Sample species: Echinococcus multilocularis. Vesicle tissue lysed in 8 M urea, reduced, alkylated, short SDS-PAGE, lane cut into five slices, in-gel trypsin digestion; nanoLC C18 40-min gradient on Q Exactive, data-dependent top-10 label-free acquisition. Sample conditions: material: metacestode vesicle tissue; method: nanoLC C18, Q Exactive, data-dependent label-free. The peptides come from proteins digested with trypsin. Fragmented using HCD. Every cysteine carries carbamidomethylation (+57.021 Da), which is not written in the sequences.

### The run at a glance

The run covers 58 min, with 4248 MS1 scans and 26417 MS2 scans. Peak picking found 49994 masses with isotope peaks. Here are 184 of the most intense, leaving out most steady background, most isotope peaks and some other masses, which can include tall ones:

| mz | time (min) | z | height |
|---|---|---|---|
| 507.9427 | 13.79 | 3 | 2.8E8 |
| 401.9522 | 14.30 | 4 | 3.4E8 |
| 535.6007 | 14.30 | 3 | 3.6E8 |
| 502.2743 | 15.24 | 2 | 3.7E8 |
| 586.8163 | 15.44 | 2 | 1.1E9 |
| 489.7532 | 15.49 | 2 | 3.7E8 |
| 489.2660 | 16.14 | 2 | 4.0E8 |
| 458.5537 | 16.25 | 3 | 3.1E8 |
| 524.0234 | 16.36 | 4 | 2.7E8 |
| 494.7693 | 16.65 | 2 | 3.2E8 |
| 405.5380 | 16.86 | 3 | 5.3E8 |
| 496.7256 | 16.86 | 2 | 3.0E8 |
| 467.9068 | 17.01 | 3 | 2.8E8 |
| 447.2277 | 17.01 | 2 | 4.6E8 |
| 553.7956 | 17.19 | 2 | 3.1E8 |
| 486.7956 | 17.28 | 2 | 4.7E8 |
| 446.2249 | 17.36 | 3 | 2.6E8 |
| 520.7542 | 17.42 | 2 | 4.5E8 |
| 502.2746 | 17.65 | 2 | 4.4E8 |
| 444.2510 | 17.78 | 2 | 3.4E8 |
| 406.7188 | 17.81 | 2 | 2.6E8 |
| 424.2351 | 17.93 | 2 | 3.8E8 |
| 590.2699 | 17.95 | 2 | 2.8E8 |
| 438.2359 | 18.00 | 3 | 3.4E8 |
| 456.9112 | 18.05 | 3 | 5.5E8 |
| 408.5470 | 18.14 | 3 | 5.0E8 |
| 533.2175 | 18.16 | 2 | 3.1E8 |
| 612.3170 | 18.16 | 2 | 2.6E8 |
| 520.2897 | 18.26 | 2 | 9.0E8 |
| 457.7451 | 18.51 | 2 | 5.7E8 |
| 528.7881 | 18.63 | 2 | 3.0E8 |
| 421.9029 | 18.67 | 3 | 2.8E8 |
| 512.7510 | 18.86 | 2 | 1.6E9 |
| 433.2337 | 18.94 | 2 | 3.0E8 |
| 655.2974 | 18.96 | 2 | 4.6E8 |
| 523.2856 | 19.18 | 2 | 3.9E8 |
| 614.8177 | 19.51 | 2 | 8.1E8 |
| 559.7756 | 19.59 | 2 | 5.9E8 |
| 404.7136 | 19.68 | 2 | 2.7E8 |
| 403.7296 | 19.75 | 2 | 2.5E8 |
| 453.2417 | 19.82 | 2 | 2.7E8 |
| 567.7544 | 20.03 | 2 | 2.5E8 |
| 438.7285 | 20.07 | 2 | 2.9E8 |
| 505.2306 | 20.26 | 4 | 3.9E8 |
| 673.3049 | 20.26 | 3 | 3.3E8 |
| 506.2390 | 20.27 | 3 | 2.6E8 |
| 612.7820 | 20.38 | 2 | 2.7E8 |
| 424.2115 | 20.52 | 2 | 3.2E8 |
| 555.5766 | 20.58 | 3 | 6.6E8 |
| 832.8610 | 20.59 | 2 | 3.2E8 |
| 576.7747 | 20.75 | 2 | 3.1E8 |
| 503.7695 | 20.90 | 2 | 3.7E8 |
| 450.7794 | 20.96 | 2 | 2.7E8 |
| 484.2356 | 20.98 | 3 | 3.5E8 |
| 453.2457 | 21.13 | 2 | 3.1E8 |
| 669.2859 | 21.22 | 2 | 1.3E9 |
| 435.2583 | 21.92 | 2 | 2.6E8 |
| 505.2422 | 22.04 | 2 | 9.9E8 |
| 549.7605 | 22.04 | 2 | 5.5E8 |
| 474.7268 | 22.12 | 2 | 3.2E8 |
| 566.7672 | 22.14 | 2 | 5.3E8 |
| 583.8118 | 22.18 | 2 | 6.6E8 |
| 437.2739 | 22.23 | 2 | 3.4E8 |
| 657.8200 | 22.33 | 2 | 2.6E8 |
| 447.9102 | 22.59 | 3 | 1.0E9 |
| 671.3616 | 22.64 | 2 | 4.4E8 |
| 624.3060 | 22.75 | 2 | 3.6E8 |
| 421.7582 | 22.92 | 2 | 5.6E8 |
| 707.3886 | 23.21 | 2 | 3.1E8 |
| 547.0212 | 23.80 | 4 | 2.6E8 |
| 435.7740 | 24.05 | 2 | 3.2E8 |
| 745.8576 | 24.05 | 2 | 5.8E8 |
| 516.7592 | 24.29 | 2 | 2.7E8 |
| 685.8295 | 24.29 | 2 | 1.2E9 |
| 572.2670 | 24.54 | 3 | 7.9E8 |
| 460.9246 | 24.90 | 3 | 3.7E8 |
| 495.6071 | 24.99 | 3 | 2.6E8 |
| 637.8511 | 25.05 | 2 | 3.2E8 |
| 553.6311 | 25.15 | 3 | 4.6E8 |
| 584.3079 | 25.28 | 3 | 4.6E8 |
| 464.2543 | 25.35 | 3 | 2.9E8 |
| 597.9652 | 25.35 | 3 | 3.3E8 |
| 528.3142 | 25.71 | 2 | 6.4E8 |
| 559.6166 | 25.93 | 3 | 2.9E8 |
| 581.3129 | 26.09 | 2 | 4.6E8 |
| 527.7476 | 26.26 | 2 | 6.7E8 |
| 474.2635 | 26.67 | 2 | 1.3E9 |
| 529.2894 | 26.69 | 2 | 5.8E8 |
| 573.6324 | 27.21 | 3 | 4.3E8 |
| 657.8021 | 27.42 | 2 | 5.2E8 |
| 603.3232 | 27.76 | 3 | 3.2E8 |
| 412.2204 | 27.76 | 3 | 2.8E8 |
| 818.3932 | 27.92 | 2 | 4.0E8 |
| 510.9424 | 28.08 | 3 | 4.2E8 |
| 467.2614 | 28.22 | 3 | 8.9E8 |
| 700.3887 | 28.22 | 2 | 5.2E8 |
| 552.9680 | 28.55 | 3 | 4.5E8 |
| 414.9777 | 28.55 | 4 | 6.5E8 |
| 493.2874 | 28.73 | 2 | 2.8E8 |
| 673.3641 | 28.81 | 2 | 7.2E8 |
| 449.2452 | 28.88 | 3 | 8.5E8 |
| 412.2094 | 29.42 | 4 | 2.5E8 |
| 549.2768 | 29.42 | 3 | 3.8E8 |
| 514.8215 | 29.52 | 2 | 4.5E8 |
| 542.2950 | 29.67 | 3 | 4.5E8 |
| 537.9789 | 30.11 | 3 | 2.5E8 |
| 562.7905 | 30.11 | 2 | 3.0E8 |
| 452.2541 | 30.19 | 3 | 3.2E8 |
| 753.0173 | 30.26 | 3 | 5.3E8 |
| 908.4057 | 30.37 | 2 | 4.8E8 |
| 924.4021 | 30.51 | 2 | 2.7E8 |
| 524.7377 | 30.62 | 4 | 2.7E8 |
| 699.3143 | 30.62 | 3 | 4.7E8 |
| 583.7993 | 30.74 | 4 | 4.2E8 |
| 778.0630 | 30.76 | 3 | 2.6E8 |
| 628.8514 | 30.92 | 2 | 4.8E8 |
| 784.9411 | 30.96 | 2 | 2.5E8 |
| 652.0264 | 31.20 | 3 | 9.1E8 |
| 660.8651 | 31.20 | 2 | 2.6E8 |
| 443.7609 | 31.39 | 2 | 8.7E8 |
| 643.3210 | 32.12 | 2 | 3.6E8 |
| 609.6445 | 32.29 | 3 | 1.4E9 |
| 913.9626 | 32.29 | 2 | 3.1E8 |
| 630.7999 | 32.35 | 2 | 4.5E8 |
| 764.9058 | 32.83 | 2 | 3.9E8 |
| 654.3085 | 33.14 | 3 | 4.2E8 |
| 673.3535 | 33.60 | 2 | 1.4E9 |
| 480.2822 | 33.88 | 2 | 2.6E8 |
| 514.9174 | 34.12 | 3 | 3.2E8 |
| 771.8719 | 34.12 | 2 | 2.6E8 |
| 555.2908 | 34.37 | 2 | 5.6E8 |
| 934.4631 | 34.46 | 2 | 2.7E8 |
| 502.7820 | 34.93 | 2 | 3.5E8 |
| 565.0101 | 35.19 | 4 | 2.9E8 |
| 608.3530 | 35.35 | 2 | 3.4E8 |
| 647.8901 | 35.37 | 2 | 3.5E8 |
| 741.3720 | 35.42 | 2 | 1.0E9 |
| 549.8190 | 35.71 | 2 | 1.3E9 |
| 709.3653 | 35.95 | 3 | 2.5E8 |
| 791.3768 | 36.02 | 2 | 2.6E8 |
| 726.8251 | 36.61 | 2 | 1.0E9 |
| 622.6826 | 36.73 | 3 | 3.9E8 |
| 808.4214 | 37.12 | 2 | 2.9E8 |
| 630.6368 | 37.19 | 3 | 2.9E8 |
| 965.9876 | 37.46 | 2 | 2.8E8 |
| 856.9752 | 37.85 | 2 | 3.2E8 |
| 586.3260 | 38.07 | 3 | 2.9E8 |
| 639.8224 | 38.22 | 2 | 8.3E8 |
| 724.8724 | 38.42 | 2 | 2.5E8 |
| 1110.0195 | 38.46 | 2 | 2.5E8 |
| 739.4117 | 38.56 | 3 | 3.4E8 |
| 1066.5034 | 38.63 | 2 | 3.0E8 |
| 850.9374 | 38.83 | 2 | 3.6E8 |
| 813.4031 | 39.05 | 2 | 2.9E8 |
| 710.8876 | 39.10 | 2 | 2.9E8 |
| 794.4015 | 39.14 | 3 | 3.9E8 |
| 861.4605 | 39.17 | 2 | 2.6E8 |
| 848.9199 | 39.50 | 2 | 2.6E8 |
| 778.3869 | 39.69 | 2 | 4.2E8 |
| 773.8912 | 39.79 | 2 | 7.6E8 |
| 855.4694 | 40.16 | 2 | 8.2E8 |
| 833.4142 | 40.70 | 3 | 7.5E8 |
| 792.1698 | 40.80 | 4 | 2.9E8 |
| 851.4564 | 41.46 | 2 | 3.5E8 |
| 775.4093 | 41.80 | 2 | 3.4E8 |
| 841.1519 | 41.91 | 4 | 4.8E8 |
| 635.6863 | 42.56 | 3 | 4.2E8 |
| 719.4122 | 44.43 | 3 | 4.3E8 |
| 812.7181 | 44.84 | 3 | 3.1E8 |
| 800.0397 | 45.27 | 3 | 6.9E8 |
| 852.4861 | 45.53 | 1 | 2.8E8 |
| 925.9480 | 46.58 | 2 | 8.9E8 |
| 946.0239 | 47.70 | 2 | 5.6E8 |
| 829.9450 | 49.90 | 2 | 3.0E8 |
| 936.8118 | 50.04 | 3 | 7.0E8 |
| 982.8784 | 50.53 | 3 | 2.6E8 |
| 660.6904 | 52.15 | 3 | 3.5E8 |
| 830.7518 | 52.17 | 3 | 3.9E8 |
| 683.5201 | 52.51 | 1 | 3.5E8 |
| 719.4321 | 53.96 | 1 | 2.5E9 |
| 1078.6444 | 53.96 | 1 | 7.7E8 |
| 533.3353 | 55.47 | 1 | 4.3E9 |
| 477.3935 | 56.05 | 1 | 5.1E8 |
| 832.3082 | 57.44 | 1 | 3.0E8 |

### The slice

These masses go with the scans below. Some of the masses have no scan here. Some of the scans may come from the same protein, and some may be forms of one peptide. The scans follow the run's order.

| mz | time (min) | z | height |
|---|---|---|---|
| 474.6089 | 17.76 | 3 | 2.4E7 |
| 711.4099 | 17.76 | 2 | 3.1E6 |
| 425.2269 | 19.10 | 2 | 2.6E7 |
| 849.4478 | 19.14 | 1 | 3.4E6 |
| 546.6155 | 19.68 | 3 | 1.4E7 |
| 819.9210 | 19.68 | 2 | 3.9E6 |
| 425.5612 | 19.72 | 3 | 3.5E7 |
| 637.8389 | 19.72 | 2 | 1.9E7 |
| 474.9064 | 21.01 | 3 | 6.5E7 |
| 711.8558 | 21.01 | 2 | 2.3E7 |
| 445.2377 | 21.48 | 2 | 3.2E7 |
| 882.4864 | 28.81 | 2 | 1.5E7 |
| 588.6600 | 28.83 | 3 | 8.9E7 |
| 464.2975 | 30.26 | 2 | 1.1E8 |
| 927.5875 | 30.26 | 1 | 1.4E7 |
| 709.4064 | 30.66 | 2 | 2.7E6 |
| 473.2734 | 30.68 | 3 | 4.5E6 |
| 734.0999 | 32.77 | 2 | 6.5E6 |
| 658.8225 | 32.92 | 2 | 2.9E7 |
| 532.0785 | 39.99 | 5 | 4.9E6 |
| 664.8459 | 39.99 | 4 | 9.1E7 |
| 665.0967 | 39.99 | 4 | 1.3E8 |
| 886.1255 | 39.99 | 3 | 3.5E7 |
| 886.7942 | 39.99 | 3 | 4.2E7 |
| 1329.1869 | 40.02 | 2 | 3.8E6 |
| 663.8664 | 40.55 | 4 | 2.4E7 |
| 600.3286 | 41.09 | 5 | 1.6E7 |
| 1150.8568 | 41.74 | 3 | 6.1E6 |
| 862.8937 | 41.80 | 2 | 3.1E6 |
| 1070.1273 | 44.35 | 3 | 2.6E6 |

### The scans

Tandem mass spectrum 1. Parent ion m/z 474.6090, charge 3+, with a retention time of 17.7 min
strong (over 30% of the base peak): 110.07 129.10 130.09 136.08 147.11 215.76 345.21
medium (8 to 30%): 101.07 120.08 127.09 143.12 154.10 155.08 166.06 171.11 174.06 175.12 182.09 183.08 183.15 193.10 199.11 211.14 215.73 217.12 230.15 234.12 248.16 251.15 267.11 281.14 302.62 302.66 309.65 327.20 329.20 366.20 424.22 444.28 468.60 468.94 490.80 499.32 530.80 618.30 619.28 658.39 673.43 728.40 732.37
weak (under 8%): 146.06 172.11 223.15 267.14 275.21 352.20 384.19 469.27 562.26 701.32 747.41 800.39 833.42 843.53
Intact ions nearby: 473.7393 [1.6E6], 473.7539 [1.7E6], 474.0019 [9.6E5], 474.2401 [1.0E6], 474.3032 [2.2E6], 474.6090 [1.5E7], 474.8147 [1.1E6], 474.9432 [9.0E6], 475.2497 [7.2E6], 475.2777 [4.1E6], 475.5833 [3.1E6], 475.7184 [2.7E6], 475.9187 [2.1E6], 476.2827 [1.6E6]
Best match: QALEHGITKVPTK
Certainty: very strong
Close rivals: none close
From: Aconitate hydratase, mitochondrial (EmuJ_000158800, A0A087VZY6)
Interpreted peaks: 101.07 a1, 110.07 immonium H, 129.10 y1-H2O, 130.09 y1-NH3, 143.12 internal GI-CO, 147.11 y1, 171.11 internal GI, 172.11 a2, 182.09 b2-H2O, 183.08 b2-NH3, 199.11 internal PT, 230.15 y2-H2O, 248.16 y2, 267.11 internal EH, 281.14 b5-H2O++, 309.65 b6-H2O++, 327.20 y3-H2O, 345.21 y3, 366.20 b7-H2O++, 424.22 b4-H2O, 444.28 y4, 468.60 prec-H2O+++, 468.94 prec-NH3+++, 490.80 y9++, 530.80 b10-NH3++, 562.26 b5-NH3, 618.30 b6-H2O, 619.28 b6-NH3, 673.43 y6, 732.37 b7-NH3, 833.42 b8-NH3, 843.53 y8

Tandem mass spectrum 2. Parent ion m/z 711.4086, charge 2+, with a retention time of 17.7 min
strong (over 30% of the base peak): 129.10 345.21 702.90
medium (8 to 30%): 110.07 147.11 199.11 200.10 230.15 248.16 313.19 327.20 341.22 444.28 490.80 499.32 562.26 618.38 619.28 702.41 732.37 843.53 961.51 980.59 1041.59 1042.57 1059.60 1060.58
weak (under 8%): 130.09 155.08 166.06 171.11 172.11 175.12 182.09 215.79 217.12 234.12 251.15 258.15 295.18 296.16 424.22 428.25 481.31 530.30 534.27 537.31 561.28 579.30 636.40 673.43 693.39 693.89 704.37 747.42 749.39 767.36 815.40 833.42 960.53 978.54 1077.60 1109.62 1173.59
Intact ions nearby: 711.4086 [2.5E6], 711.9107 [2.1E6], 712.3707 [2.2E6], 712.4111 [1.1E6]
The same neutral mass as scan 1, in a different charge state and at about the same time. Shared peaks include scan 1's y1, y2, y3, y4, y6, y8 and y9++.
Best match: QALEHGITKVPTK
Certainty: very strong
Close rivals: none close
From: Aconitate hydratase, mitochondrial (EmuJ_000158800, A0A087VZY6)
Interpreted peaks: 110.07 immonium H, 129.10 y1-H2O, 130.09 y1-NH3, 147.11 y1, 171.11 internal GI, 172.11 a2, 182.09 b2-H2O, 199.11 internal PT, 200.10 b2, 230.15 y2-H2O, 248.16 y2, 295.18 b3-H2O, 296.16 b3-NH3, 313.19 b3, 327.20 y3-H2O, 345.21 y3, 424.22 b4-H2O, 444.28 y4, 490.80 y9++, 530.30 b10-H2O++, 561.28 b5-H2O, 562.26 b5-NH3, 619.28 b6-NH3, 673.43 y6, 702.41 prec-H2O++, 702.90 prec-NH3++, 732.37 b7-NH3, 749.39 b7, 833.42 b8-NH3, 843.53 y8, 960.53 b9-H2O, 961.51 b9-NH3, 978.54 b9, 980.59 y9, 1059.60 b10-H2O, 1060.58 b10-NH3, 1077.60 b10, 1109.62 y10

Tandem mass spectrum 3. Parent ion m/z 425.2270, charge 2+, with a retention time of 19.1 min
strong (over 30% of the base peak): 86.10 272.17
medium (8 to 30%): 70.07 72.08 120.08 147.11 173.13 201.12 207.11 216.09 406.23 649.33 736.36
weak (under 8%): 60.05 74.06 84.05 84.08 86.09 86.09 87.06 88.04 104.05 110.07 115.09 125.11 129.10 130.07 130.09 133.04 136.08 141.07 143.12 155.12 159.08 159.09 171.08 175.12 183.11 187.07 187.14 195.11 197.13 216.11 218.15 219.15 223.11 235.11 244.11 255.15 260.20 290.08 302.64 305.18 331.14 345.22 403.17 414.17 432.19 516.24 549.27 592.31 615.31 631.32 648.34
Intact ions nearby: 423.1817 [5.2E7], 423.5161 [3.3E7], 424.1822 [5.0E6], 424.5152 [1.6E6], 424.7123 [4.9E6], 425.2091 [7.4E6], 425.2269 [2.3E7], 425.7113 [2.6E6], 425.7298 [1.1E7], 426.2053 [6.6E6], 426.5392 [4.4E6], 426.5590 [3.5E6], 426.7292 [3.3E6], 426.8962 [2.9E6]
Best match: LSGWTSAK
Certainty: very strong
Close rivals: none close
From: Aconitate hydratase, mitochondrial (EmuJ_000158800, A0A087VZY6)
Interpreted peaks: 60.05 immonium S, 74.06 immonium T, 84.08 immonium K-NH3, 86.10 immonium L/I, 129.10 y1-H2O, 130.09 y1-NH3, 141.07 internal SA-H2O, 147.11 y1, 159.08 internal SA, 159.09 immonium W, 173.13 a2, 183.11 b2-H2O, 201.12 b2, 216.11 internal GW-CO, 218.15 y2, 244.11 internal GW, 305.18 y3, 331.14 internal SGW, 406.23 y4, 592.31 y5, 631.32 y6-H2O, 649.33 y6, 736.36 y7

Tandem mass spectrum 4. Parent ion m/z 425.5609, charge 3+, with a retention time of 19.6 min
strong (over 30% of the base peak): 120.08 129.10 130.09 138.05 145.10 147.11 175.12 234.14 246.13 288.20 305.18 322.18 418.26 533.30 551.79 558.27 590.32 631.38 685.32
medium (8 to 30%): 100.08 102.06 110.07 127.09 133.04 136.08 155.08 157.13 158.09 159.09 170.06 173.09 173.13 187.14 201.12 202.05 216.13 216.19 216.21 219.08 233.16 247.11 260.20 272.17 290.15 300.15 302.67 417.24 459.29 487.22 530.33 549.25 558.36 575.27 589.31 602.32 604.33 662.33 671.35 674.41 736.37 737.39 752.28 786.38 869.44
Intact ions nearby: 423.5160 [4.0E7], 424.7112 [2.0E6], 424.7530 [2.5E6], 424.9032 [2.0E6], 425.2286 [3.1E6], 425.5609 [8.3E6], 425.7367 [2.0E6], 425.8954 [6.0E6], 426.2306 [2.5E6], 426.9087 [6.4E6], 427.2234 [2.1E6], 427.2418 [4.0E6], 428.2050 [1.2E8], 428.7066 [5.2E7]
Best match: ATGRGDIADLASK
Certainty: very strong
Close rivals: none close
From: Aconitate hydratase, mitochondrial (EmuJ_000158800, A0A087VZY6)
Interpreted peaks: 129.10 y1-H2O, 130.09 y1-NH3, 145.10 a2, 147.11 y1, 155.08 b2-H2O, 173.09 b2, 201.12 y4-NH3++, 216.13 y2-H2O, 234.14 y2, 300.15 internal DIA, 302.67 y6++, 305.18 y3, 418.26 y4, 533.30 y5, 551.79 y11++, 558.27 b6, 602.32 y12++, 604.33 y6, 671.35 b7

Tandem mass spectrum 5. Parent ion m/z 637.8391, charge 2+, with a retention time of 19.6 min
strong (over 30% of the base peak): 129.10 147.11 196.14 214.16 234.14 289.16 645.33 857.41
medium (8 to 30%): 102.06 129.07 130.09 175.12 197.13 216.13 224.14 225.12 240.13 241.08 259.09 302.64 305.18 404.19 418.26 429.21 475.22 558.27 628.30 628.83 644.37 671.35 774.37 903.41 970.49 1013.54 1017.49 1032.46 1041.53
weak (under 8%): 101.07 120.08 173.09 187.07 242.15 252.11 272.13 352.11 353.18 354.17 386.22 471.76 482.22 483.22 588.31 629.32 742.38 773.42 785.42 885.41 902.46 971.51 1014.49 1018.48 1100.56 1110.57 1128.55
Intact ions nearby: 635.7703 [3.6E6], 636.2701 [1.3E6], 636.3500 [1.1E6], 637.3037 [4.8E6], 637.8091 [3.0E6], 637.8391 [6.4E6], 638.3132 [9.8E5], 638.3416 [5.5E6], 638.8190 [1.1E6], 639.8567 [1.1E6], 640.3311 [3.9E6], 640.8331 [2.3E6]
Same neutral mass as scan 4, at another charge and at about the same time. The peaks in common include scan 4's b2, b6, b7, y1, y2, y3 and y4.
Best match: ATGRGDIADLASK
Certainty: very strong
Close rivals: none close
From: Aconitate hydratase, mitochondrial (EmuJ_000158800, A0A087VZY6)
Interpreted peaks: 129.10 y1-H2O, 130.09 y1-NH3, 147.11 y1, 173.09 b2, 187.07 internal AD, 216.13 y2-H2O, 234.14 y2, 305.18 y3, 386.22 b4, 418.26 y4, 429.21 b9++, 558.27 b6, 628.83 prec-H2O++, 629.32 prec-NH3++, 671.35 b7, 742.38 b8, 857.41 b9, 970.49 b10, 1013.54 a11, 1041.53 b11, 1100.56 a12, 1128.55 b12
Probable co-eluting peptide: QIEEEGLADNR (2+), giving 175.12 y1, 242.15 b2, 289.16 y2, 404.19 y3, 475.22 y4, 588.31 y5, 645.33 y6, 774.37 y7, 903.41 y8, 1032.46 y9

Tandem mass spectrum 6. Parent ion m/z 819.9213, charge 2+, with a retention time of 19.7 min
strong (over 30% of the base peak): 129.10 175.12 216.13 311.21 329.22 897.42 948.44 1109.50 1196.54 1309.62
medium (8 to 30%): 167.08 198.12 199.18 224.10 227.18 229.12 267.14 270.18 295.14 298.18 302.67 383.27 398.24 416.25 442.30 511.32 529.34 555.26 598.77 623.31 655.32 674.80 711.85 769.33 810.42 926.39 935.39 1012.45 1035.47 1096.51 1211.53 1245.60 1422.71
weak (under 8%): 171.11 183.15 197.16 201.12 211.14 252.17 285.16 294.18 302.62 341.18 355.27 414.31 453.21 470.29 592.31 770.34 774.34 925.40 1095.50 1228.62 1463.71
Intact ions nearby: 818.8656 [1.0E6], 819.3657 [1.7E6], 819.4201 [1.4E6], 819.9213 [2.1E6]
Best match: SKLLSPDKGCVYDR via the M+1 peak
Certainty: very strong
Close rivals: none close
From: Aconitate hydratase, mitochondrial (EmuJ_000158800, A0A087VZY6)
Interpreted peaks: 175.12 y1, 198.12 b2-H2O, 199.18 internal LL-CO, 201.12 internal LS, 216.13 b2, 227.18 internal LL, 298.18 internal LSP, 311.21 b3-H2O, 329.22 b3, 341.18 internal PDK, 355.27 internal KLL, 414.31 a4, 442.30 b4, 453.21 y3, 511.32 b5-H2O, 529.34 b5, 555.26 y9++, 598.77 y10++, 655.32 y11++, 711.85 y12++, 769.33 y6, 810.42 prec-H2O++, 897.42 y7, 1012.45 y8, 1109.50 y9, 1196.54 y10, 1309.62 y11, 1422.71 y12, 1463.71 b13

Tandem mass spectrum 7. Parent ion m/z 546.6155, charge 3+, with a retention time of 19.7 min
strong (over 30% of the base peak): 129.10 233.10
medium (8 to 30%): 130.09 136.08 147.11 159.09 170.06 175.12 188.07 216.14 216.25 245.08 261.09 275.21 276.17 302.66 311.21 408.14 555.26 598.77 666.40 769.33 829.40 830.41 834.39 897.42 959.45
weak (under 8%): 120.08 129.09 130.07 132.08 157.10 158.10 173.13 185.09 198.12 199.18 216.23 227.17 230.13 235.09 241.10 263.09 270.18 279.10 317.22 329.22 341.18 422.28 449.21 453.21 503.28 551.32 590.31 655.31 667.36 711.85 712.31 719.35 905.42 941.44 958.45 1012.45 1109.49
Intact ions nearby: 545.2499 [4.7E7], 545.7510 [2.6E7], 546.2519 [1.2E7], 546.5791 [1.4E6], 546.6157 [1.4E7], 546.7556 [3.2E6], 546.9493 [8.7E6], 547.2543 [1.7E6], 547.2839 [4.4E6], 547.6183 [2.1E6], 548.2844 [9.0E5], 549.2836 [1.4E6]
Best match: SKLLSPDKGCVYDR
Certainty: very strong
Close rivals: none close
From: Aconitate hydratase, mitochondrial (EmuJ_000158800, A0A087VZY6)
Interpreted peaks: 136.08 immonium Y, 175.12 y1, 198.12 b2-H2O, 216.14 b2, 311.21 b3-H2O, 329.22 b3, 341.18 internal PDK, 449.21 y7++, 453.21 y3, 555.26 y9++, 598.77 y10++, 655.31 y11++, 711.85 y12++, 712.31 y5, 769.33 y6, 897.42 y7, 1012.45 y8, 1109.49 y9

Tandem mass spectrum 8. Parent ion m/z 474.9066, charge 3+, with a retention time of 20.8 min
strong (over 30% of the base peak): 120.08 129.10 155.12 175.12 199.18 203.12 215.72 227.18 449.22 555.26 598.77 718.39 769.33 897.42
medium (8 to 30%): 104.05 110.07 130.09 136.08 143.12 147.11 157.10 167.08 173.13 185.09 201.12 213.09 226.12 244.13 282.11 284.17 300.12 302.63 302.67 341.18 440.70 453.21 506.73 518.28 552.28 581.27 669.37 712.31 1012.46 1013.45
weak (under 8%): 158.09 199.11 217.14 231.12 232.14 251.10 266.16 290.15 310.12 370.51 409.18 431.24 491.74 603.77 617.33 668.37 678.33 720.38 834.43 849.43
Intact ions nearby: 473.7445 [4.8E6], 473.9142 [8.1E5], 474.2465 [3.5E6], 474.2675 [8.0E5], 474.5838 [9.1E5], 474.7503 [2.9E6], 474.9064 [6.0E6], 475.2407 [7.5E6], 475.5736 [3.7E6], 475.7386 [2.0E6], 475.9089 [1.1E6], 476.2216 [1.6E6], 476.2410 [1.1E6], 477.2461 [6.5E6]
Compared with scan 7, this peptide measures about 215.13 Da lighter. The peaks in common include that scan's y1, y3, y5, y6, y7, y7++, y9++ and y10++.
Best match: LLSPDKGCVYDR
Certainty: very strong
Close rivals: none close
From: Aconitate hydratase, mitochondrial (EmuJ_000158800, A0A087VZY6)
Interpreted peaks: 136.08 immonium Y, 157.10 internal SP-CO, 158.09 y1-NH3, 167.08 internal SP-H2O, 173.13 internal LS-CO, 175.12 y1, 185.09 internal SP, 199.18 a2, 201.12 internal LS, 213.09 internal PD, 227.18 b2, 244.13 internal DK, 282.11 internal SPD-H2O, 290.15 y2, 300.12 internal SPD, 341.18 internal PDK, 370.51 y9+++, 440.70 y7-NH3++, 449.22 y7++, 453.21 y3, 506.73 y8++, 552.28 y4, 555.26 y9++, 598.77 y10++, 712.31 y5, 769.33 y6, 897.42 y7

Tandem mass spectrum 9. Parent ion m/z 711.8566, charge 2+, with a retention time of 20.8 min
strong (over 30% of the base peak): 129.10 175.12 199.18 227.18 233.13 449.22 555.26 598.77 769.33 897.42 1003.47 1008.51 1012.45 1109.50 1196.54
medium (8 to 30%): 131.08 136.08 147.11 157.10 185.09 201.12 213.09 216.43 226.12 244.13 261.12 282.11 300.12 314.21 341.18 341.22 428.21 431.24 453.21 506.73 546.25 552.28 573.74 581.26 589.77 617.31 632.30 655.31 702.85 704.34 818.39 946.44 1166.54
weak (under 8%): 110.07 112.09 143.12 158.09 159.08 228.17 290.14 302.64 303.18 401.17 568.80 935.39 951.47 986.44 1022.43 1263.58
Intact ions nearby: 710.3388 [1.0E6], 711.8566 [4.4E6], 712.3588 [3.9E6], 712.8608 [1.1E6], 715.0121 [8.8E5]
The same neutral mass as scan 8, at another charge and at about the same time. Recurring here: that scan's y3, y4, y6, y7, y7++, y8++, y9++ and y10++.
Best match: LLSPDKGCVYDR
Certainty: very strong
Close rivals: none close
From: Aconitate hydratase, mitochondrial (EmuJ_000158800, A0A087VZY6)
Interpreted peaks: 112.09 immonium R-NH3, 136.08 immonium Y, 157.10 internal SP-CO, 158.09 y1-NH3, 175.12 y1, 185.09 internal SP, 199.18 a2, 201.12 internal LS, 213.09 internal PD, 227.18 b2, 244.13 internal DK, 282.11 internal SPD-H2O, 290.14 y2, 300.12 internal SPD, 314.21 b3, 341.18 internal PDK, 428.21 internal SPDK, 449.22 y7++, 453.21 y3, 506.73 y8++, 546.25 y9-H2O++, 552.28 y4, 555.26 y9++, 589.77 y10-H2O++, 598.77 y10++, 655.31 y11++, 702.85 prec-H2O++, 769.33 y6, 897.42 y7, 1012.45 y8, 1109.50 y9, 1196.54 y10

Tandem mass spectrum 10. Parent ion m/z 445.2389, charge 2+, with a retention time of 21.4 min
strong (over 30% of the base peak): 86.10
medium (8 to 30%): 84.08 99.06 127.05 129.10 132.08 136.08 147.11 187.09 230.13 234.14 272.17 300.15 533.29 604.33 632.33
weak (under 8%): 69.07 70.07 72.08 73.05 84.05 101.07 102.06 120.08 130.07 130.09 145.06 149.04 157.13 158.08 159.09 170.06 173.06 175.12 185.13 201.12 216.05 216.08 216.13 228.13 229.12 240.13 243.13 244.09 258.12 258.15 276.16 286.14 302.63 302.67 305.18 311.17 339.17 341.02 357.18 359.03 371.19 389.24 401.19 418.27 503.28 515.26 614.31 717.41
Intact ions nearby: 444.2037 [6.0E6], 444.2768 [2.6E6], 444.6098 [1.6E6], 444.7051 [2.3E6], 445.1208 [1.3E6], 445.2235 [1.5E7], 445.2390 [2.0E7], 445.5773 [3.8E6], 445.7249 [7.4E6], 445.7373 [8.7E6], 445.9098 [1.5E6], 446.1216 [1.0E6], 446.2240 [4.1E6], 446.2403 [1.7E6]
Against scan 4, the neutral mass is about 385.20 Da lighter. The peaks in common include scan 4's y1, y2, y3, y4, y5, y6 and y6++.
Best match: GDIADLASK
Certainty: strong
Close rivals: none close
From: Aconitate hydratase, mitochondrial (EmuJ_000158800, A0A087VZY6)
Interpreted peaks: 84.08 immonium K-NH3, 86.10 immonium L/I, 129.10 y1-H2O, 130.09 y1-NH3, 145.06 a2, 147.11 y1, 157.13 internal IA-CO, 173.06 b2, 185.13 internal IA, 201.12 y4-NH3++, 216.13 y2-H2O, 229.12 internal DI, 234.14 y2, 258.15 a3, 286.14 b3, 300.15 internal DIA, 302.67 y6++, 305.18 y3, 339.17 b4-H2O, 357.18 b4, 371.19 internal ADLA, 418.27 y4, 533.29 y5, 604.33 y6, 717.41 y7

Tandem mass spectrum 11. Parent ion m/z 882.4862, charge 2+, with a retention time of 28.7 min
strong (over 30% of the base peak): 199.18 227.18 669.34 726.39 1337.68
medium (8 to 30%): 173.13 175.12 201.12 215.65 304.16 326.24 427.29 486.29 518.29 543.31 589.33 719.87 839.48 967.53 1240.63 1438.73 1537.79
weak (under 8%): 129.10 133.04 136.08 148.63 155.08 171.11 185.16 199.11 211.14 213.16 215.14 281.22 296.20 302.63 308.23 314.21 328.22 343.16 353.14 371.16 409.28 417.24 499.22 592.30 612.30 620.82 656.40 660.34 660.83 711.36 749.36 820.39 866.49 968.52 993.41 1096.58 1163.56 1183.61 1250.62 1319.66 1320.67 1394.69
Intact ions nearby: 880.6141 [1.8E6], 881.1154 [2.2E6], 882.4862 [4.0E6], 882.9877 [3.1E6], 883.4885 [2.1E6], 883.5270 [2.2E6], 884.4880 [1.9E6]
Best match: LIVTPGSEQIHATIER
Certainty: very strong
Close rivals: none close
From: Aconitate hydratase, mitochondrial (EmuJ_000158800, A0A087VZY6)
Interpreted peaks: 155.08 internal PG, 171.11 internal TP-CO, 173.13 internal VT-CO, 175.12 y1, 185.16 internal IV-CO, 199.11 internal TP, 199.18 a2, 201.12 internal VT, 213.16 internal IV, 215.14 internal TI, 227.18 b2, 296.20 internal IVT-H2O, 304.16 y2, 308.23 b3-H2O, 314.21 internal IVT, 326.24 b3, 343.16 internal TPGS, 371.16 internal PGSE, 409.28 b4-H2O, 417.24 y3, 427.29 b4, 499.22 internal PGSEQ, 518.29 y4, 589.33 y5, 592.30 y10++, 612.30 y11-NH3++, 620.82 y11++, 660.34 y12-H2O++, 660.83 y12-NH3++, 669.34 y12++, 711.36 y13-NH3++, 719.87 y13++, 726.39 y6, 839.48 y7, 967.53 y8, 1096.58 y9, 1183.61 y10, 1240.63 y11, 1319.66 y12-H2O, 1320.67 y12-H2O 13C, 1337.68 y12, 1438.73 y13, 1537.79 y14

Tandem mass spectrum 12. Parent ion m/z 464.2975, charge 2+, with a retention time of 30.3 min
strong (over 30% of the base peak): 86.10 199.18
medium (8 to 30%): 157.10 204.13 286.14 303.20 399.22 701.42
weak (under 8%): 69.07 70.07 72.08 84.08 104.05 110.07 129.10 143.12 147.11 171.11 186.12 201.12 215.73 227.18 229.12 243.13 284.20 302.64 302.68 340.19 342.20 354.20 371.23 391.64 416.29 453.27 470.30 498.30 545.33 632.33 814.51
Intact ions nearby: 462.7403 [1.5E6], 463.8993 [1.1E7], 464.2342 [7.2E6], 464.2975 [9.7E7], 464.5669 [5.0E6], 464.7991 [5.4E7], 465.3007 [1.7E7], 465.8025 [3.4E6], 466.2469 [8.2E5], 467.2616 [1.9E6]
Best match: IIGVELVGK
Certainty: very strong
Close rivals: none close
From: Aconitate hydratase, mitochondrial (EmuJ_000158800, A0A087VZY6)
Interpreted peaks: 72.08 immonium V, 84.08 immonium K-NH3, 86.10 immonium L/I, 129.10 y1-H2O, 143.12 internal IG-CO, 147.11 y1, 157.10 internal GV, 171.11 internal IG, 186.12 y2-H2O, 199.18 a2, 201.12 internal VE-CO, 204.13 y2, 227.18 b2, 229.12 internal VE, 243.13 internal EL, 284.20 b3, 286.14 internal GVE, 303.20 y3, 342.20 internal VEL, 399.22 internal IGVE, 416.29 y4, 545.33 y5, 701.42 y7

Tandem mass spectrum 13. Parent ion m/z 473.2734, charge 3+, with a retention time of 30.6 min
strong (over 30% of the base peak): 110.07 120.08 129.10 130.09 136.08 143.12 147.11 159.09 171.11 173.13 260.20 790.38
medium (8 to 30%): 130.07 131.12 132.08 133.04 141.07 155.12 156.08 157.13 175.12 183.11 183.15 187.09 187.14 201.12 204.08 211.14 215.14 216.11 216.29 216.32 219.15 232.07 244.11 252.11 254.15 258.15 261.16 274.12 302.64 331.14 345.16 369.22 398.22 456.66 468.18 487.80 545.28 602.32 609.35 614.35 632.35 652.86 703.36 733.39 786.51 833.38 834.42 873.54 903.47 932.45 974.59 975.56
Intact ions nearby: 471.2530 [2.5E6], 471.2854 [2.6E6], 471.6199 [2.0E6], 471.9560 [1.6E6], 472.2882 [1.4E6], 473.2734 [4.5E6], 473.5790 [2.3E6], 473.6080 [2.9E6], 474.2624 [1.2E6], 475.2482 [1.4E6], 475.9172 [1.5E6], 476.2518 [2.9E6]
Relative to scan 3, this peptide measures about 568.36 Da heavier. Shared peaks include scan 3's b2 and y1. Shifted by that mass: that scan's y2 to 786.51 (y7 here), y3 to 873.54 (y8 here), y4 to 974.59 (y9 here).
Best match: LSGWTSAKDVILK
Certainty: very strong
Close rivals: none close
From: Aconitate hydratase, mitochondrial (EmuJ_000158800, A0A087VZY6)
Interpreted peaks: 129.10 y1-H2O, 130.09 y1-NH3, 147.11 y1, 159.09 immonium W, 173.13 a2, 183.11 b2-H2O, 187.14 y3++, 201.12 b2, 258.15 b3, 260.20 y2, 331.14 internal SGW, 345.16 internal GWT, 487.80 y9++, 545.28 b5, 609.35 y11++, 652.86 y12++, 786.51 y7, 873.54 y8, 974.59 y9

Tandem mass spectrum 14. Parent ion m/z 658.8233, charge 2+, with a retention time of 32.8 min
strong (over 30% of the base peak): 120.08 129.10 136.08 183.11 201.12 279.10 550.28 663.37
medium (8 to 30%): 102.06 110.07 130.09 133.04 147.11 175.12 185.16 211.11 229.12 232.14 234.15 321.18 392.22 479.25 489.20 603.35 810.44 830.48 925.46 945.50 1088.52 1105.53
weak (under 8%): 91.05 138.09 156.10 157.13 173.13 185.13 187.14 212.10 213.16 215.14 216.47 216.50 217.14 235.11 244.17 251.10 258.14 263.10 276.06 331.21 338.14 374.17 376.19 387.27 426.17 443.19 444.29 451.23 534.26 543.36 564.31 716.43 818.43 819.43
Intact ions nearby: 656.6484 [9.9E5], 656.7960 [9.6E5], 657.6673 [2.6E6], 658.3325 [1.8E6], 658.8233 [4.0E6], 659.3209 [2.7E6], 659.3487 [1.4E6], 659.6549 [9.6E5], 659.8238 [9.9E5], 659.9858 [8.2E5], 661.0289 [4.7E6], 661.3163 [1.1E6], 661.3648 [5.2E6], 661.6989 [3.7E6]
Best match: EVYDFLASASSK
Certainty: very strong
Close rivals: none close
From: Aconitate hydratase, mitochondrial (EmuJ_000158800, A0A087VZY6)
Interpreted peaks: 102.06 a1, 120.08 immonium F, 129.10 y1-H2O, 130.09 y1-NH3, 136.08 immonium Y, 147.11 y1, 157.13 internal LA-CO, 185.13 internal LA, 201.12 a2, 211.11 b2-H2O, 229.12 b2, 234.15 y2, 235.11 internal DF-CO, 251.10 internal YD-CO, 263.10 internal DF, 279.10 internal YD, 321.18 y3, 376.19 internal DFL, 392.22 y4, 426.17 internal YDF, 479.25 y5, 489.20 b4-H2O, 550.28 y6, 663.37 y7, 810.44 y8, 925.46 y9, 1088.52 y10

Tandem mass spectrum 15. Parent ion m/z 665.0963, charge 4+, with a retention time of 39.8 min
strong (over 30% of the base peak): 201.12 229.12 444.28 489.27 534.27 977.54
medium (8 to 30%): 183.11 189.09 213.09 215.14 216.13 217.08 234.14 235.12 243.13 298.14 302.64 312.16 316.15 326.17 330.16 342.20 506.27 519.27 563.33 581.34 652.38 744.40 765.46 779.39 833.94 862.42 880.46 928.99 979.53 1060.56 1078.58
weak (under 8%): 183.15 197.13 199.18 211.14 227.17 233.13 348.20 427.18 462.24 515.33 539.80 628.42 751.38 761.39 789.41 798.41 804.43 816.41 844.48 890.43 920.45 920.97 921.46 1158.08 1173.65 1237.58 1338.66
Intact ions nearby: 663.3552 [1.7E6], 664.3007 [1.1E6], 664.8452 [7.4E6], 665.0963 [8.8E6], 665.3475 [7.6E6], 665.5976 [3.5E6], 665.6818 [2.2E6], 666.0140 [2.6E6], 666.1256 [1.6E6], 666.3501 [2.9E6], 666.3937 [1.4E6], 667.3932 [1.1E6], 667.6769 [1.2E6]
Best match: IDLSELEPHLNGPYTPDLAHPISK via the M+1 peak
Certainty: strong
Close rivals: none close
From: Aconitate hydratase, mitochondrial (EmuJ_000158800, A0A087VZY6)
Interpreted peaks: 183.15 internal PI-CO, 189.09 internal SE-CO, 201.12 a2, 211.14 internal PI, 213.09 internal PD, 215.14 internal EL-CO, 216.13 y2-H2O, 217.08 internal SE, 229.12 b2, 234.14 y2, 235.12 internal PH, 243.13 internal EL, 298.14 internal DLS-H2O, 316.15 internal DLS, 326.17 internal PDL, 342.20 b3, 348.20 internal PHL, 444.28 y4, 462.24 internal PHLN, 489.27 y9++, 519.27 internal PHLNG, 534.27 internal PDLAH, 539.80 y10++, 563.33 y5-H2O, 581.34 y5, 652.38 y6, 765.46 y7, 880.46 y16++, 928.99 y17++, 977.54 y9, 1078.58 y10, 1158.08 y21++

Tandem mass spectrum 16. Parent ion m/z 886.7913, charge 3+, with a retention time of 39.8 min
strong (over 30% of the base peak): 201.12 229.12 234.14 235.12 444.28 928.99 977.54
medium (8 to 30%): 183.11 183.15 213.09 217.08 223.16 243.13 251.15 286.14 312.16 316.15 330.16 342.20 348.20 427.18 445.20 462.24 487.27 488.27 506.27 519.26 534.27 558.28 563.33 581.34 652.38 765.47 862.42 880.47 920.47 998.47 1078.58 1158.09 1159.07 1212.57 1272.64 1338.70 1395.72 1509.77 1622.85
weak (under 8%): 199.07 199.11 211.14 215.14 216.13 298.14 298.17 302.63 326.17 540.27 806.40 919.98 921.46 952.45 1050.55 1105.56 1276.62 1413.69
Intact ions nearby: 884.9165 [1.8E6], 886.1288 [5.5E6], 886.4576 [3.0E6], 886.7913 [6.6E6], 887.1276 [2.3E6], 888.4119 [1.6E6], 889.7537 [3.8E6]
Best match: IDLSELEPHLNGPYTPDLAHPISK via the M+2 peak
Certainty: very strong
Close rivals: none close
From: Aconitate hydratase, mitochondrial (EmuJ_000158800, A0A087VZY6)
Interpreted peaks: 183.15 internal PI-CO, 199.07 internal SE-H2O, 199.11 internal TP, 201.12 a2, 211.14 internal PI, 213.09 internal PD, 215.14 internal EL-CO, 216.13 y2-H2O, 217.08 internal SE, 223.16 internal HL-CO, 229.12 b2, 234.14 y2, 235.12 internal PH, 243.13 internal EL, 251.15 internal HL, 298.14 internal DLS-H2O, 316.15 internal DLS, 326.17 internal PDL, 342.20 b3, 348.20 internal PHL, 444.28 y4, 445.20 internal DLSE, 462.24 internal PHLN, 519.26 internal PHLNG, 534.27 internal PDLAH, 540.27 b5-H2O, 558.28 b5, 563.33 y5-H2O, 581.34 y5, 652.38 y6, 765.47 y7, 880.47 y16++, 919.98 y17-H2O++, 920.47 y17-NH3++, 928.99 y17++, 977.54 y9, 1078.58 y10, 1105.56 y20-H2O++, 1158.09 y21++, 1338.70 y12, 1395.72 y13, 1509.77 y14, 1622.85 y15

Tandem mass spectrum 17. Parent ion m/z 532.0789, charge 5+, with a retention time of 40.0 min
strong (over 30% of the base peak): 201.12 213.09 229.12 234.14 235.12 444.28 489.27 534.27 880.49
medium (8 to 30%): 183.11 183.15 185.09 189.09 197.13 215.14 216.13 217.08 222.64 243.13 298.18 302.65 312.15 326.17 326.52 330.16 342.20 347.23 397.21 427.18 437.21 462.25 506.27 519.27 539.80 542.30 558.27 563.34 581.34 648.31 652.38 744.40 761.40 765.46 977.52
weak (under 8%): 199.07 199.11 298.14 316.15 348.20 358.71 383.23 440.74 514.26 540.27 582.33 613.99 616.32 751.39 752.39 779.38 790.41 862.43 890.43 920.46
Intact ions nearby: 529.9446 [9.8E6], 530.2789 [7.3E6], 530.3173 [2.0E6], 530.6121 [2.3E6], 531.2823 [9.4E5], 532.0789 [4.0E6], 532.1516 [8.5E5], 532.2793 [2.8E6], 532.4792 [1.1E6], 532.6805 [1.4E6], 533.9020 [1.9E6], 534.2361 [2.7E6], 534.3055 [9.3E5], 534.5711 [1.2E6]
Best match: IDLSELEPHLNGPYTPDLAHPISK
Certainty: very strong
Close rivals: none close
From: Aconitate hydratase, mitochondrial (EmuJ_000158800, A0A087VZY6)
Interpreted peaks: 185.09 internal PD-CO, 189.09 internal SE-CO, 199.07 internal SE-H2O, 199.11 internal TP, 201.12 a2, 213.09 internal PD, 215.14 internal EL-CO, 216.13 y2-H2O, 217.08 internal SE, 222.64 y4++, 229.12 b2, 234.14 y2, 235.12 internal PH, 243.13 internal EL, 298.14 internal DLS-H2O, 298.18 internal PIS, 312.15 internal LSE-H2O, 316.15 internal DLS, 326.17 internal PDL, 326.52 y9+++, 330.16 internal LSE, 342.20 b3, 347.23 y3, 348.20 internal PHL, 383.23 y7++, 397.21 internal PDLA, 437.21 internal DLAH, 440.74 y8++, 444.28 y4, 462.25 internal PHLN, 489.27 y9++, 519.27 internal PHLNG, 534.27 internal PDLAH, 539.80 y10++, 558.27 b5, 563.34 y5-H2O, 581.34 y5, 616.32 internal PHLNGP, 652.38 y6, 765.46 y7, 880.49 y8, 920.46 y17-NH3++

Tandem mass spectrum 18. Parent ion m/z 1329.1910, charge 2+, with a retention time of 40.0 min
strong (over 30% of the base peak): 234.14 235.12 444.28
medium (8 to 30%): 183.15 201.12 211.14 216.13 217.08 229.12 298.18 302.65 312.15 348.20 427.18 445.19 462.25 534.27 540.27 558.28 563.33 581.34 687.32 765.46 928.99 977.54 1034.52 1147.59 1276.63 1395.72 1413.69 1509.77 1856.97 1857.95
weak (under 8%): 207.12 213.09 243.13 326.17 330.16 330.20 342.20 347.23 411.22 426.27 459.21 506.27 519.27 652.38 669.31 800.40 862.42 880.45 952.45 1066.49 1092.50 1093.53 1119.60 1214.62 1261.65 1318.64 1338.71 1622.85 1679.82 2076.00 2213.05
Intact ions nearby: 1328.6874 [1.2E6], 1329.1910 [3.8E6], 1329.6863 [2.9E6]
Best match: IDLSELEPHLNGPYTPDLAHPISK via the M+1 peak
Certainty: strong
Close rivals: none close
From: Aconitate hydratase, mitochondrial (EmuJ_000158800, A0A087VZY6)
Interpreted peaks: 183.15 internal PI-CO, 201.12 a2, 207.12 internal PH-CO, 211.14 internal PI, 213.09 internal PD, 216.13 y2-H2O, 217.08 internal SE, 229.12 b2, 234.14 y2, 235.12 internal PH, 243.13 internal EL, 298.18 internal PIS, 312.15 internal LSE-H2O, 326.17 internal PDL, 330.16 internal LSE, 342.20 b3, 347.23 y3, 348.20 internal PHL, 411.22 b4-H2O, 426.27 y4-H2O, 444.28 y4, 445.19 internal DLSE, 459.21 internal SELE, 462.25 internal PHLN, 519.27 internal PHLNG, 534.27 internal PDLAH, 540.27 b5-H2O, 558.28 b5, 563.33 y5-H2O, 581.34 y5, 652.38 y6, 765.46 y7, 800.40 b7, 880.45 y16++, 928.99 y17++, 977.54 y9, 1034.52 b9, 1119.60 a10, 1147.59 b10, 1214.62 y22++, 1261.65 b11, 1318.64 b12, 1338.71 y12, 1395.72 y13, 1509.77 y14, 1622.85 y15, 1679.82 b15, 1856.97 y17, 2076.00 b19

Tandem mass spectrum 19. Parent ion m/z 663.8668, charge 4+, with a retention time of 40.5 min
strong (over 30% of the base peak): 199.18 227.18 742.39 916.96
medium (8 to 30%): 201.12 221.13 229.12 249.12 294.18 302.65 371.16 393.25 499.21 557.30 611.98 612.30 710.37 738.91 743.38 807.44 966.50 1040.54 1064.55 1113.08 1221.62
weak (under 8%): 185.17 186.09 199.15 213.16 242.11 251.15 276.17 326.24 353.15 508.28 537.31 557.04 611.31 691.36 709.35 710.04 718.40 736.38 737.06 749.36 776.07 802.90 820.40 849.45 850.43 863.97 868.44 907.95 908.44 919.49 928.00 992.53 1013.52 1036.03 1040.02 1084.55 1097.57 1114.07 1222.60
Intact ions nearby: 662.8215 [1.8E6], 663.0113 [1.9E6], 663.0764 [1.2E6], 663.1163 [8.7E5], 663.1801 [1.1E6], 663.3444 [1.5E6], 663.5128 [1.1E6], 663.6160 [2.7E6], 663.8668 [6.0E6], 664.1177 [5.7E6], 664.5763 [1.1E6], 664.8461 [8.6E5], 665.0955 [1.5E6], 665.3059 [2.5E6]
Best match: LIVTPGSEQIHATIERDGLIDVFK via the M+1 peak
Certainty: very strong
Close rivals: none close
From: Aconitate hydratase, mitochondrial (EmuJ_000158800, A0A087VZY6)
Interpreted peaks: 185.17 internal IV-CO, 199.18 a2, 201.12 internal VT, 213.16 internal IV, 227.18 b2, 229.12 internal ID, 242.11 internal PGS, 251.15 internal IH, 276.17 y2-H2O, 294.18 y2, 326.24 b3, 371.16 internal PGSE, 393.25 y3, 499.21 internal PGSEQ, 508.28 y4, 710.04 y19+++, 710.37 y19+++ 13C, 738.91 y13++, 742.39 y20+++, 776.07 y21+++, 807.44 y14++, 863.97 y15++, 919.49 y16-NH3++, 928.00 y16++, 992.53 y17++, 1036.03 y18++, 1064.55 y19++, 1113.08 y20++

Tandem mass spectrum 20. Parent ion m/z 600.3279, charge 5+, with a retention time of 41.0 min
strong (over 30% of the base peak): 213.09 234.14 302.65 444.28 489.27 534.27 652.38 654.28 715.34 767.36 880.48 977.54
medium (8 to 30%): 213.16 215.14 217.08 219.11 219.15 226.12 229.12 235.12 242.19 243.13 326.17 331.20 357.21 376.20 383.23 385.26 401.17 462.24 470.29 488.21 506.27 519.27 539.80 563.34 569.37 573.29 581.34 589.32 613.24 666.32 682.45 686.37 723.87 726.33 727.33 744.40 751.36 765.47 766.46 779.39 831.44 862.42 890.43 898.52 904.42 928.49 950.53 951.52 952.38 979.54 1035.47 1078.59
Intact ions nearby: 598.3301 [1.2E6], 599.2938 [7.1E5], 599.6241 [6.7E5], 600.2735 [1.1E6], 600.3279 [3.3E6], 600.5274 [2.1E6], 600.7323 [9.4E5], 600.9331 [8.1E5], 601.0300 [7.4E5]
Best match: VIKIDLSELEPHLNGPYTPDLAHPISK via the M+1 peak
Certainty: moderate
Close rivals: VIKIDLSELEPHLN(+0.98)GPYTPDLAHPISK [very weak]
A deamidated peptide is hard to tell from a heavier isotope of the unmodified one.
From: Aconitate hydratase, mitochondrial (EmuJ_000158800, A0A087VZY6)
Interpreted peaks under the best match: 213.16 b2, 234.14 y2, 326.17 internal PDL, 357.21 internal KID, 383.23 y7++, 444.28 y4, 462.24 internal PHLN, 470.29 internal IKID, 489.27 y9++, 519.27 internal PHLNG, 534.27 internal PDLAH, 539.80 y10++, 563.34 y5-H2O, 569.37 b5, 581.34 y5, 652.38 y6, 682.45 b6, 765.47 y7, 880.48 y8, 898.52 b8, 951.52 b17-NH3++, 977.54 y9, 1078.59 y10

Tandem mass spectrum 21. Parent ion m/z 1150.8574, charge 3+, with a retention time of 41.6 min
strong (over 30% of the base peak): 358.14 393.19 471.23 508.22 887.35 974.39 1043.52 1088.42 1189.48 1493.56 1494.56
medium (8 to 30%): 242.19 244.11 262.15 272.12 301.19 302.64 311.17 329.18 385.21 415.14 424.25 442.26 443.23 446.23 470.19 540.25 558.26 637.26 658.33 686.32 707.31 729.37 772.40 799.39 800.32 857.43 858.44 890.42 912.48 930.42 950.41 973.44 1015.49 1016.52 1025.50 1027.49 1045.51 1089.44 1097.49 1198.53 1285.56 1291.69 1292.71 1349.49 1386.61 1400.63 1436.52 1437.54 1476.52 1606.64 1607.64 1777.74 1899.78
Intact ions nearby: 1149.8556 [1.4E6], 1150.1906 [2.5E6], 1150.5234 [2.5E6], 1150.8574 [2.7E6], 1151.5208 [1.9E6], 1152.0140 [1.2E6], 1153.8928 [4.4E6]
Best match: LKSEAEAAGWPMEISAGLIGSCTNSSYEDMSR via the M+3 peak
Certainty: very strong
Close rivals: none close
From: Aconitate hydratase, mitochondrial (EmuJ_000158800, A0A087VZY6)
Interpreted peaks: 242.19 b2, 244.11 internal GW, 262.15 y2, 272.12 internal AEA, 329.18 internal ISAG, 358.14 internal PME, 393.19 y3, 471.23 internal PMEI, 508.22 y4, 637.26 y5, 658.33 b6, 729.37 b7, 800.32 y6, 857.43 b9, 887.35 y7, 974.39 y8, 1025.50 b10-H2O, 1043.52 b10, 1088.42 y9, 1189.48 y10, 1349.49 y11, 1386.61 y26-H2O++, 1400.63 b13, 1436.52 y12, 1476.52 y13-NH3, 1493.56 y13, 1494.56 y13 13C, 1606.64 y14, 1607.64 y14 13C

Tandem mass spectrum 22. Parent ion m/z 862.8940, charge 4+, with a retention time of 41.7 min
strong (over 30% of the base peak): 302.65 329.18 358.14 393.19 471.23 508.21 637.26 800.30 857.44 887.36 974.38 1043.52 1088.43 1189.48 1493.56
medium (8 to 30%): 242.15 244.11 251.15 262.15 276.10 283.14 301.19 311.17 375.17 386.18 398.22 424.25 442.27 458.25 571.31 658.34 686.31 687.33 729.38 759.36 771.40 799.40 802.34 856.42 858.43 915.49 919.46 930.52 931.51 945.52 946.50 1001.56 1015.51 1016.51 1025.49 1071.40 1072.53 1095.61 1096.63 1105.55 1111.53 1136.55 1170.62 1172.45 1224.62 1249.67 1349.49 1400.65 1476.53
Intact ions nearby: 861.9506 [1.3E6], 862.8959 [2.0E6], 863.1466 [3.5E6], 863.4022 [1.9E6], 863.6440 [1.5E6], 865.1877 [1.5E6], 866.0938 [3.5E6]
Best match: LKSEAEAAGWPMEISAGLIGSCTNSSYEDMSR via the M+1 peak
Certainty: very strong
Close rivals: none close
From: Aconitate hydratase, mitochondrial (EmuJ_000158800, A0A087VZY6)
Interpreted peaks: 242.15 internal AGL, 244.11 internal GW, 262.15 y2, 329.18 internal ISAG, 358.14 internal PME, 386.18 internal AAGW, 393.19 y3, 458.25 b4, 471.23 internal PMEI, 508.21 y4, 637.26 y5, 658.34 b6, 729.38 b7, 857.44 b9, 887.36 y7, 974.38 y8, 1015.51 a10, 1016.51 a10 13C, 1025.49 b10-H2O, 1043.52 b10, 1071.40 y9-NH3, 1088.43 y9, 1172.45 y10-NH3, 1189.48 y10, 1349.49 y11, 1400.65 b13, 1476.53 y13-NH3, 1493.56 y13

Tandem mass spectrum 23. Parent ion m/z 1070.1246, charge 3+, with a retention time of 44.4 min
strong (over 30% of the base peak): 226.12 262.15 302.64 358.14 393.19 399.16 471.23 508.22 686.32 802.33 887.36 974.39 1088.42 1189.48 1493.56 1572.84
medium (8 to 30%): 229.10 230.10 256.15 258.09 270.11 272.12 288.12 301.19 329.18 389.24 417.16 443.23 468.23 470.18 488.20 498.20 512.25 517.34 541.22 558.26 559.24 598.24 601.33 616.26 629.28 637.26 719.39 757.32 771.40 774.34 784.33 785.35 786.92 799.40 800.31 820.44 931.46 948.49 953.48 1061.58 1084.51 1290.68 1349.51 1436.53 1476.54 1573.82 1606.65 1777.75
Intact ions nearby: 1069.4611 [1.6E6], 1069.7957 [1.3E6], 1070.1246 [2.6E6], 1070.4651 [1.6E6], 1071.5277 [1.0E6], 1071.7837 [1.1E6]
Best match: SEAEAAGWPMEISAGLIGSCTNSSYEDMSR via the M+2 peak
Certainty: strong
Close rivals: none close
From: Aconitate hydratase, mitochondrial (EmuJ_000158800, A0A087VZY6)
Interpreted peaks: 229.10 internal PM, 262.15 y2, 270.11 b3-H2O, 272.12 internal AEA, 288.12 b3, 329.18 internal ISAG, 358.14 internal PME, 393.19 y3, 417.16 b4, 470.18 b5-H2O, 488.20 b5, 508.22 y4, 541.22 b6-H2O, 558.26 internal PMEIS, 559.24 b6, 598.24 b7-H2O, 616.26 b7, 637.26 y5, 774.34 a8, 784.33 b8-H2O, 800.31 y6, 802.33 b8, 887.36 y7, 974.39 y8, 1088.42 y9, 1189.48 y10, 1349.51 y11, 1436.53 y12, 1476.54 y13-NH3, 1493.56 y13, 1606.65 y14

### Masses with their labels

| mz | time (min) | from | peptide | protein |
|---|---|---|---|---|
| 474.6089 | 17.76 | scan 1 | QALEHGITKVPTK | Aconitate hydratase, mitochondrial (A0A087VZY6) |
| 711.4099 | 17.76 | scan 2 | QALEHGITKVPTK | Aconitate hydratase, mitochondrial (A0A087VZY6) |
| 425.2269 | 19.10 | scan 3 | LSGWTSAK | Aconitate hydratase, mitochondrial (A0A087VZY6) |
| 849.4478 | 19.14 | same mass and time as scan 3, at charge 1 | LSGWTSAK | Aconitate hydratase, mitochondrial (A0A087VZY6) |
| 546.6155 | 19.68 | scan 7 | SKLLSPDKGCVYDR | Aconitate hydratase, mitochondrial (A0A087VZY6) |
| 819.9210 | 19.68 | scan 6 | SKLLSPDKGCVYDR via the M+1 peak | Aconitate hydratase, mitochondrial (A0A087VZY6) |
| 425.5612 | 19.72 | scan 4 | ATGRGDIADLASK | Aconitate hydratase, mitochondrial (A0A087VZY6) |
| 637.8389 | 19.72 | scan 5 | ATGRGDIADLASK | Aconitate hydratase, mitochondrial (A0A087VZY6) |
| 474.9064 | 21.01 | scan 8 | LLSPDKGCVYDR | Aconitate hydratase, mitochondrial (A0A087VZY6) |
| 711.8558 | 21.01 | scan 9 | LLSPDKGCVYDR | Aconitate hydratase, mitochondrial (A0A087VZY6) |
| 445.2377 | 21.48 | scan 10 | GDIADLASK | Aconitate hydratase, mitochondrial (A0A087VZY6) |
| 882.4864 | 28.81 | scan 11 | LIVTPGSEQIHATIER | Aconitate hydratase, mitochondrial (A0A087VZY6) |
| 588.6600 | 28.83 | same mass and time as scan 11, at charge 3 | LIVTPGSEQIHATIER | Aconitate hydratase, mitochondrial (A0A087VZY6) |
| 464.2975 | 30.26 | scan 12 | IIGVELVGK | Aconitate hydratase, mitochondrial (A0A087VZY6) |
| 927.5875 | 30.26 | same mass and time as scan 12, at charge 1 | IIGVELVGK | Aconitate hydratase, mitochondrial (A0A087VZY6) |
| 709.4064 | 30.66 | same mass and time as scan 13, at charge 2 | LSGWTSAKDVILK | Aconitate hydratase, mitochondrial (A0A087VZY6) |
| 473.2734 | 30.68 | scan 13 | LSGWTSAKDVILK | Aconitate hydratase, mitochondrial (A0A087VZY6) |
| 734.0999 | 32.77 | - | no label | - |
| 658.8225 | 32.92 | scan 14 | EVYDFLASASSK | Aconitate hydratase, mitochondrial (A0A087VZY6) |
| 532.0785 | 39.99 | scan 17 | IDLSELEPHLNGPYTPDLAHPISK | Aconitate hydratase, mitochondrial (A0A087VZY6) |
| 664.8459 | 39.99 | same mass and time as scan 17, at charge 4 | IDLSELEPHLNGPYTPDLAHPISK | Aconitate hydratase, mitochondrial (A0A087VZY6) |
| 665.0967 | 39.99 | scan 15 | IDLSELEPHLNGPYTPDLAHPISK via the M+1 peak | Aconitate hydratase, mitochondrial (A0A087VZY6) |
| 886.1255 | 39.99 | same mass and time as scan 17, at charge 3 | IDLSELEPHLNGPYTPDLAHPISK | Aconitate hydratase, mitochondrial (A0A087VZY6) |
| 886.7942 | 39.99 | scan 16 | IDLSELEPHLNGPYTPDLAHPISK via the M+2 peak | Aconitate hydratase, mitochondrial (A0A087VZY6) |
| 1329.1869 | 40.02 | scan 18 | IDLSELEPHLNGPYTPDLAHPISK via the M+1 peak | Aconitate hydratase, mitochondrial (A0A087VZY6) |
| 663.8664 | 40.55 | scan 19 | LIVTPGSEQIHATIERDGLIDVFK via the M+1 peak | Aconitate hydratase, mitochondrial (A0A087VZY6) |
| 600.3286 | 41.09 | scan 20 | VIKIDLSELEPHLNGPYTPDLAHPISK via the M+1 peak (uncertain) | Aconitate hydratase, mitochondrial (A0A087VZY6) |
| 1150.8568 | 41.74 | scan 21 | LKSEAEAAGWPMEISAGLIGSCTNSSYEDMSR via the M+3 peak | Aconitate hydratase, mitochondrial (A0A087VZY6) |
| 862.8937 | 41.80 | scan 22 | LKSEAEAAGWPMEISAGLIGSCTNSSYEDMSR via the M+1 peak | Aconitate hydratase, mitochondrial (A0A087VZY6) |
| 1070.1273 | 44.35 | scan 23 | SEAEAAGWPMEISAGLIGSCTNSSYEDMSR via the M+2 peak | Aconitate hydratase, mitochondrial (A0A087VZY6) |

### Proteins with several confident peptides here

- Scans 1, 2, 3, 4, 5, 6, 7, 8, 9, 10, 11, 12, 13, 14, 15, 16, 17, 18, 19, 20, 21, 22 and 23: 15 peptides of Aconitate hydratase, mitochondrial (EmuJ_000158800, A0A087VZY6). These scans cover residues 145-156, 225-246, 305-317, 320-392 and 399-435 of its 781 residues.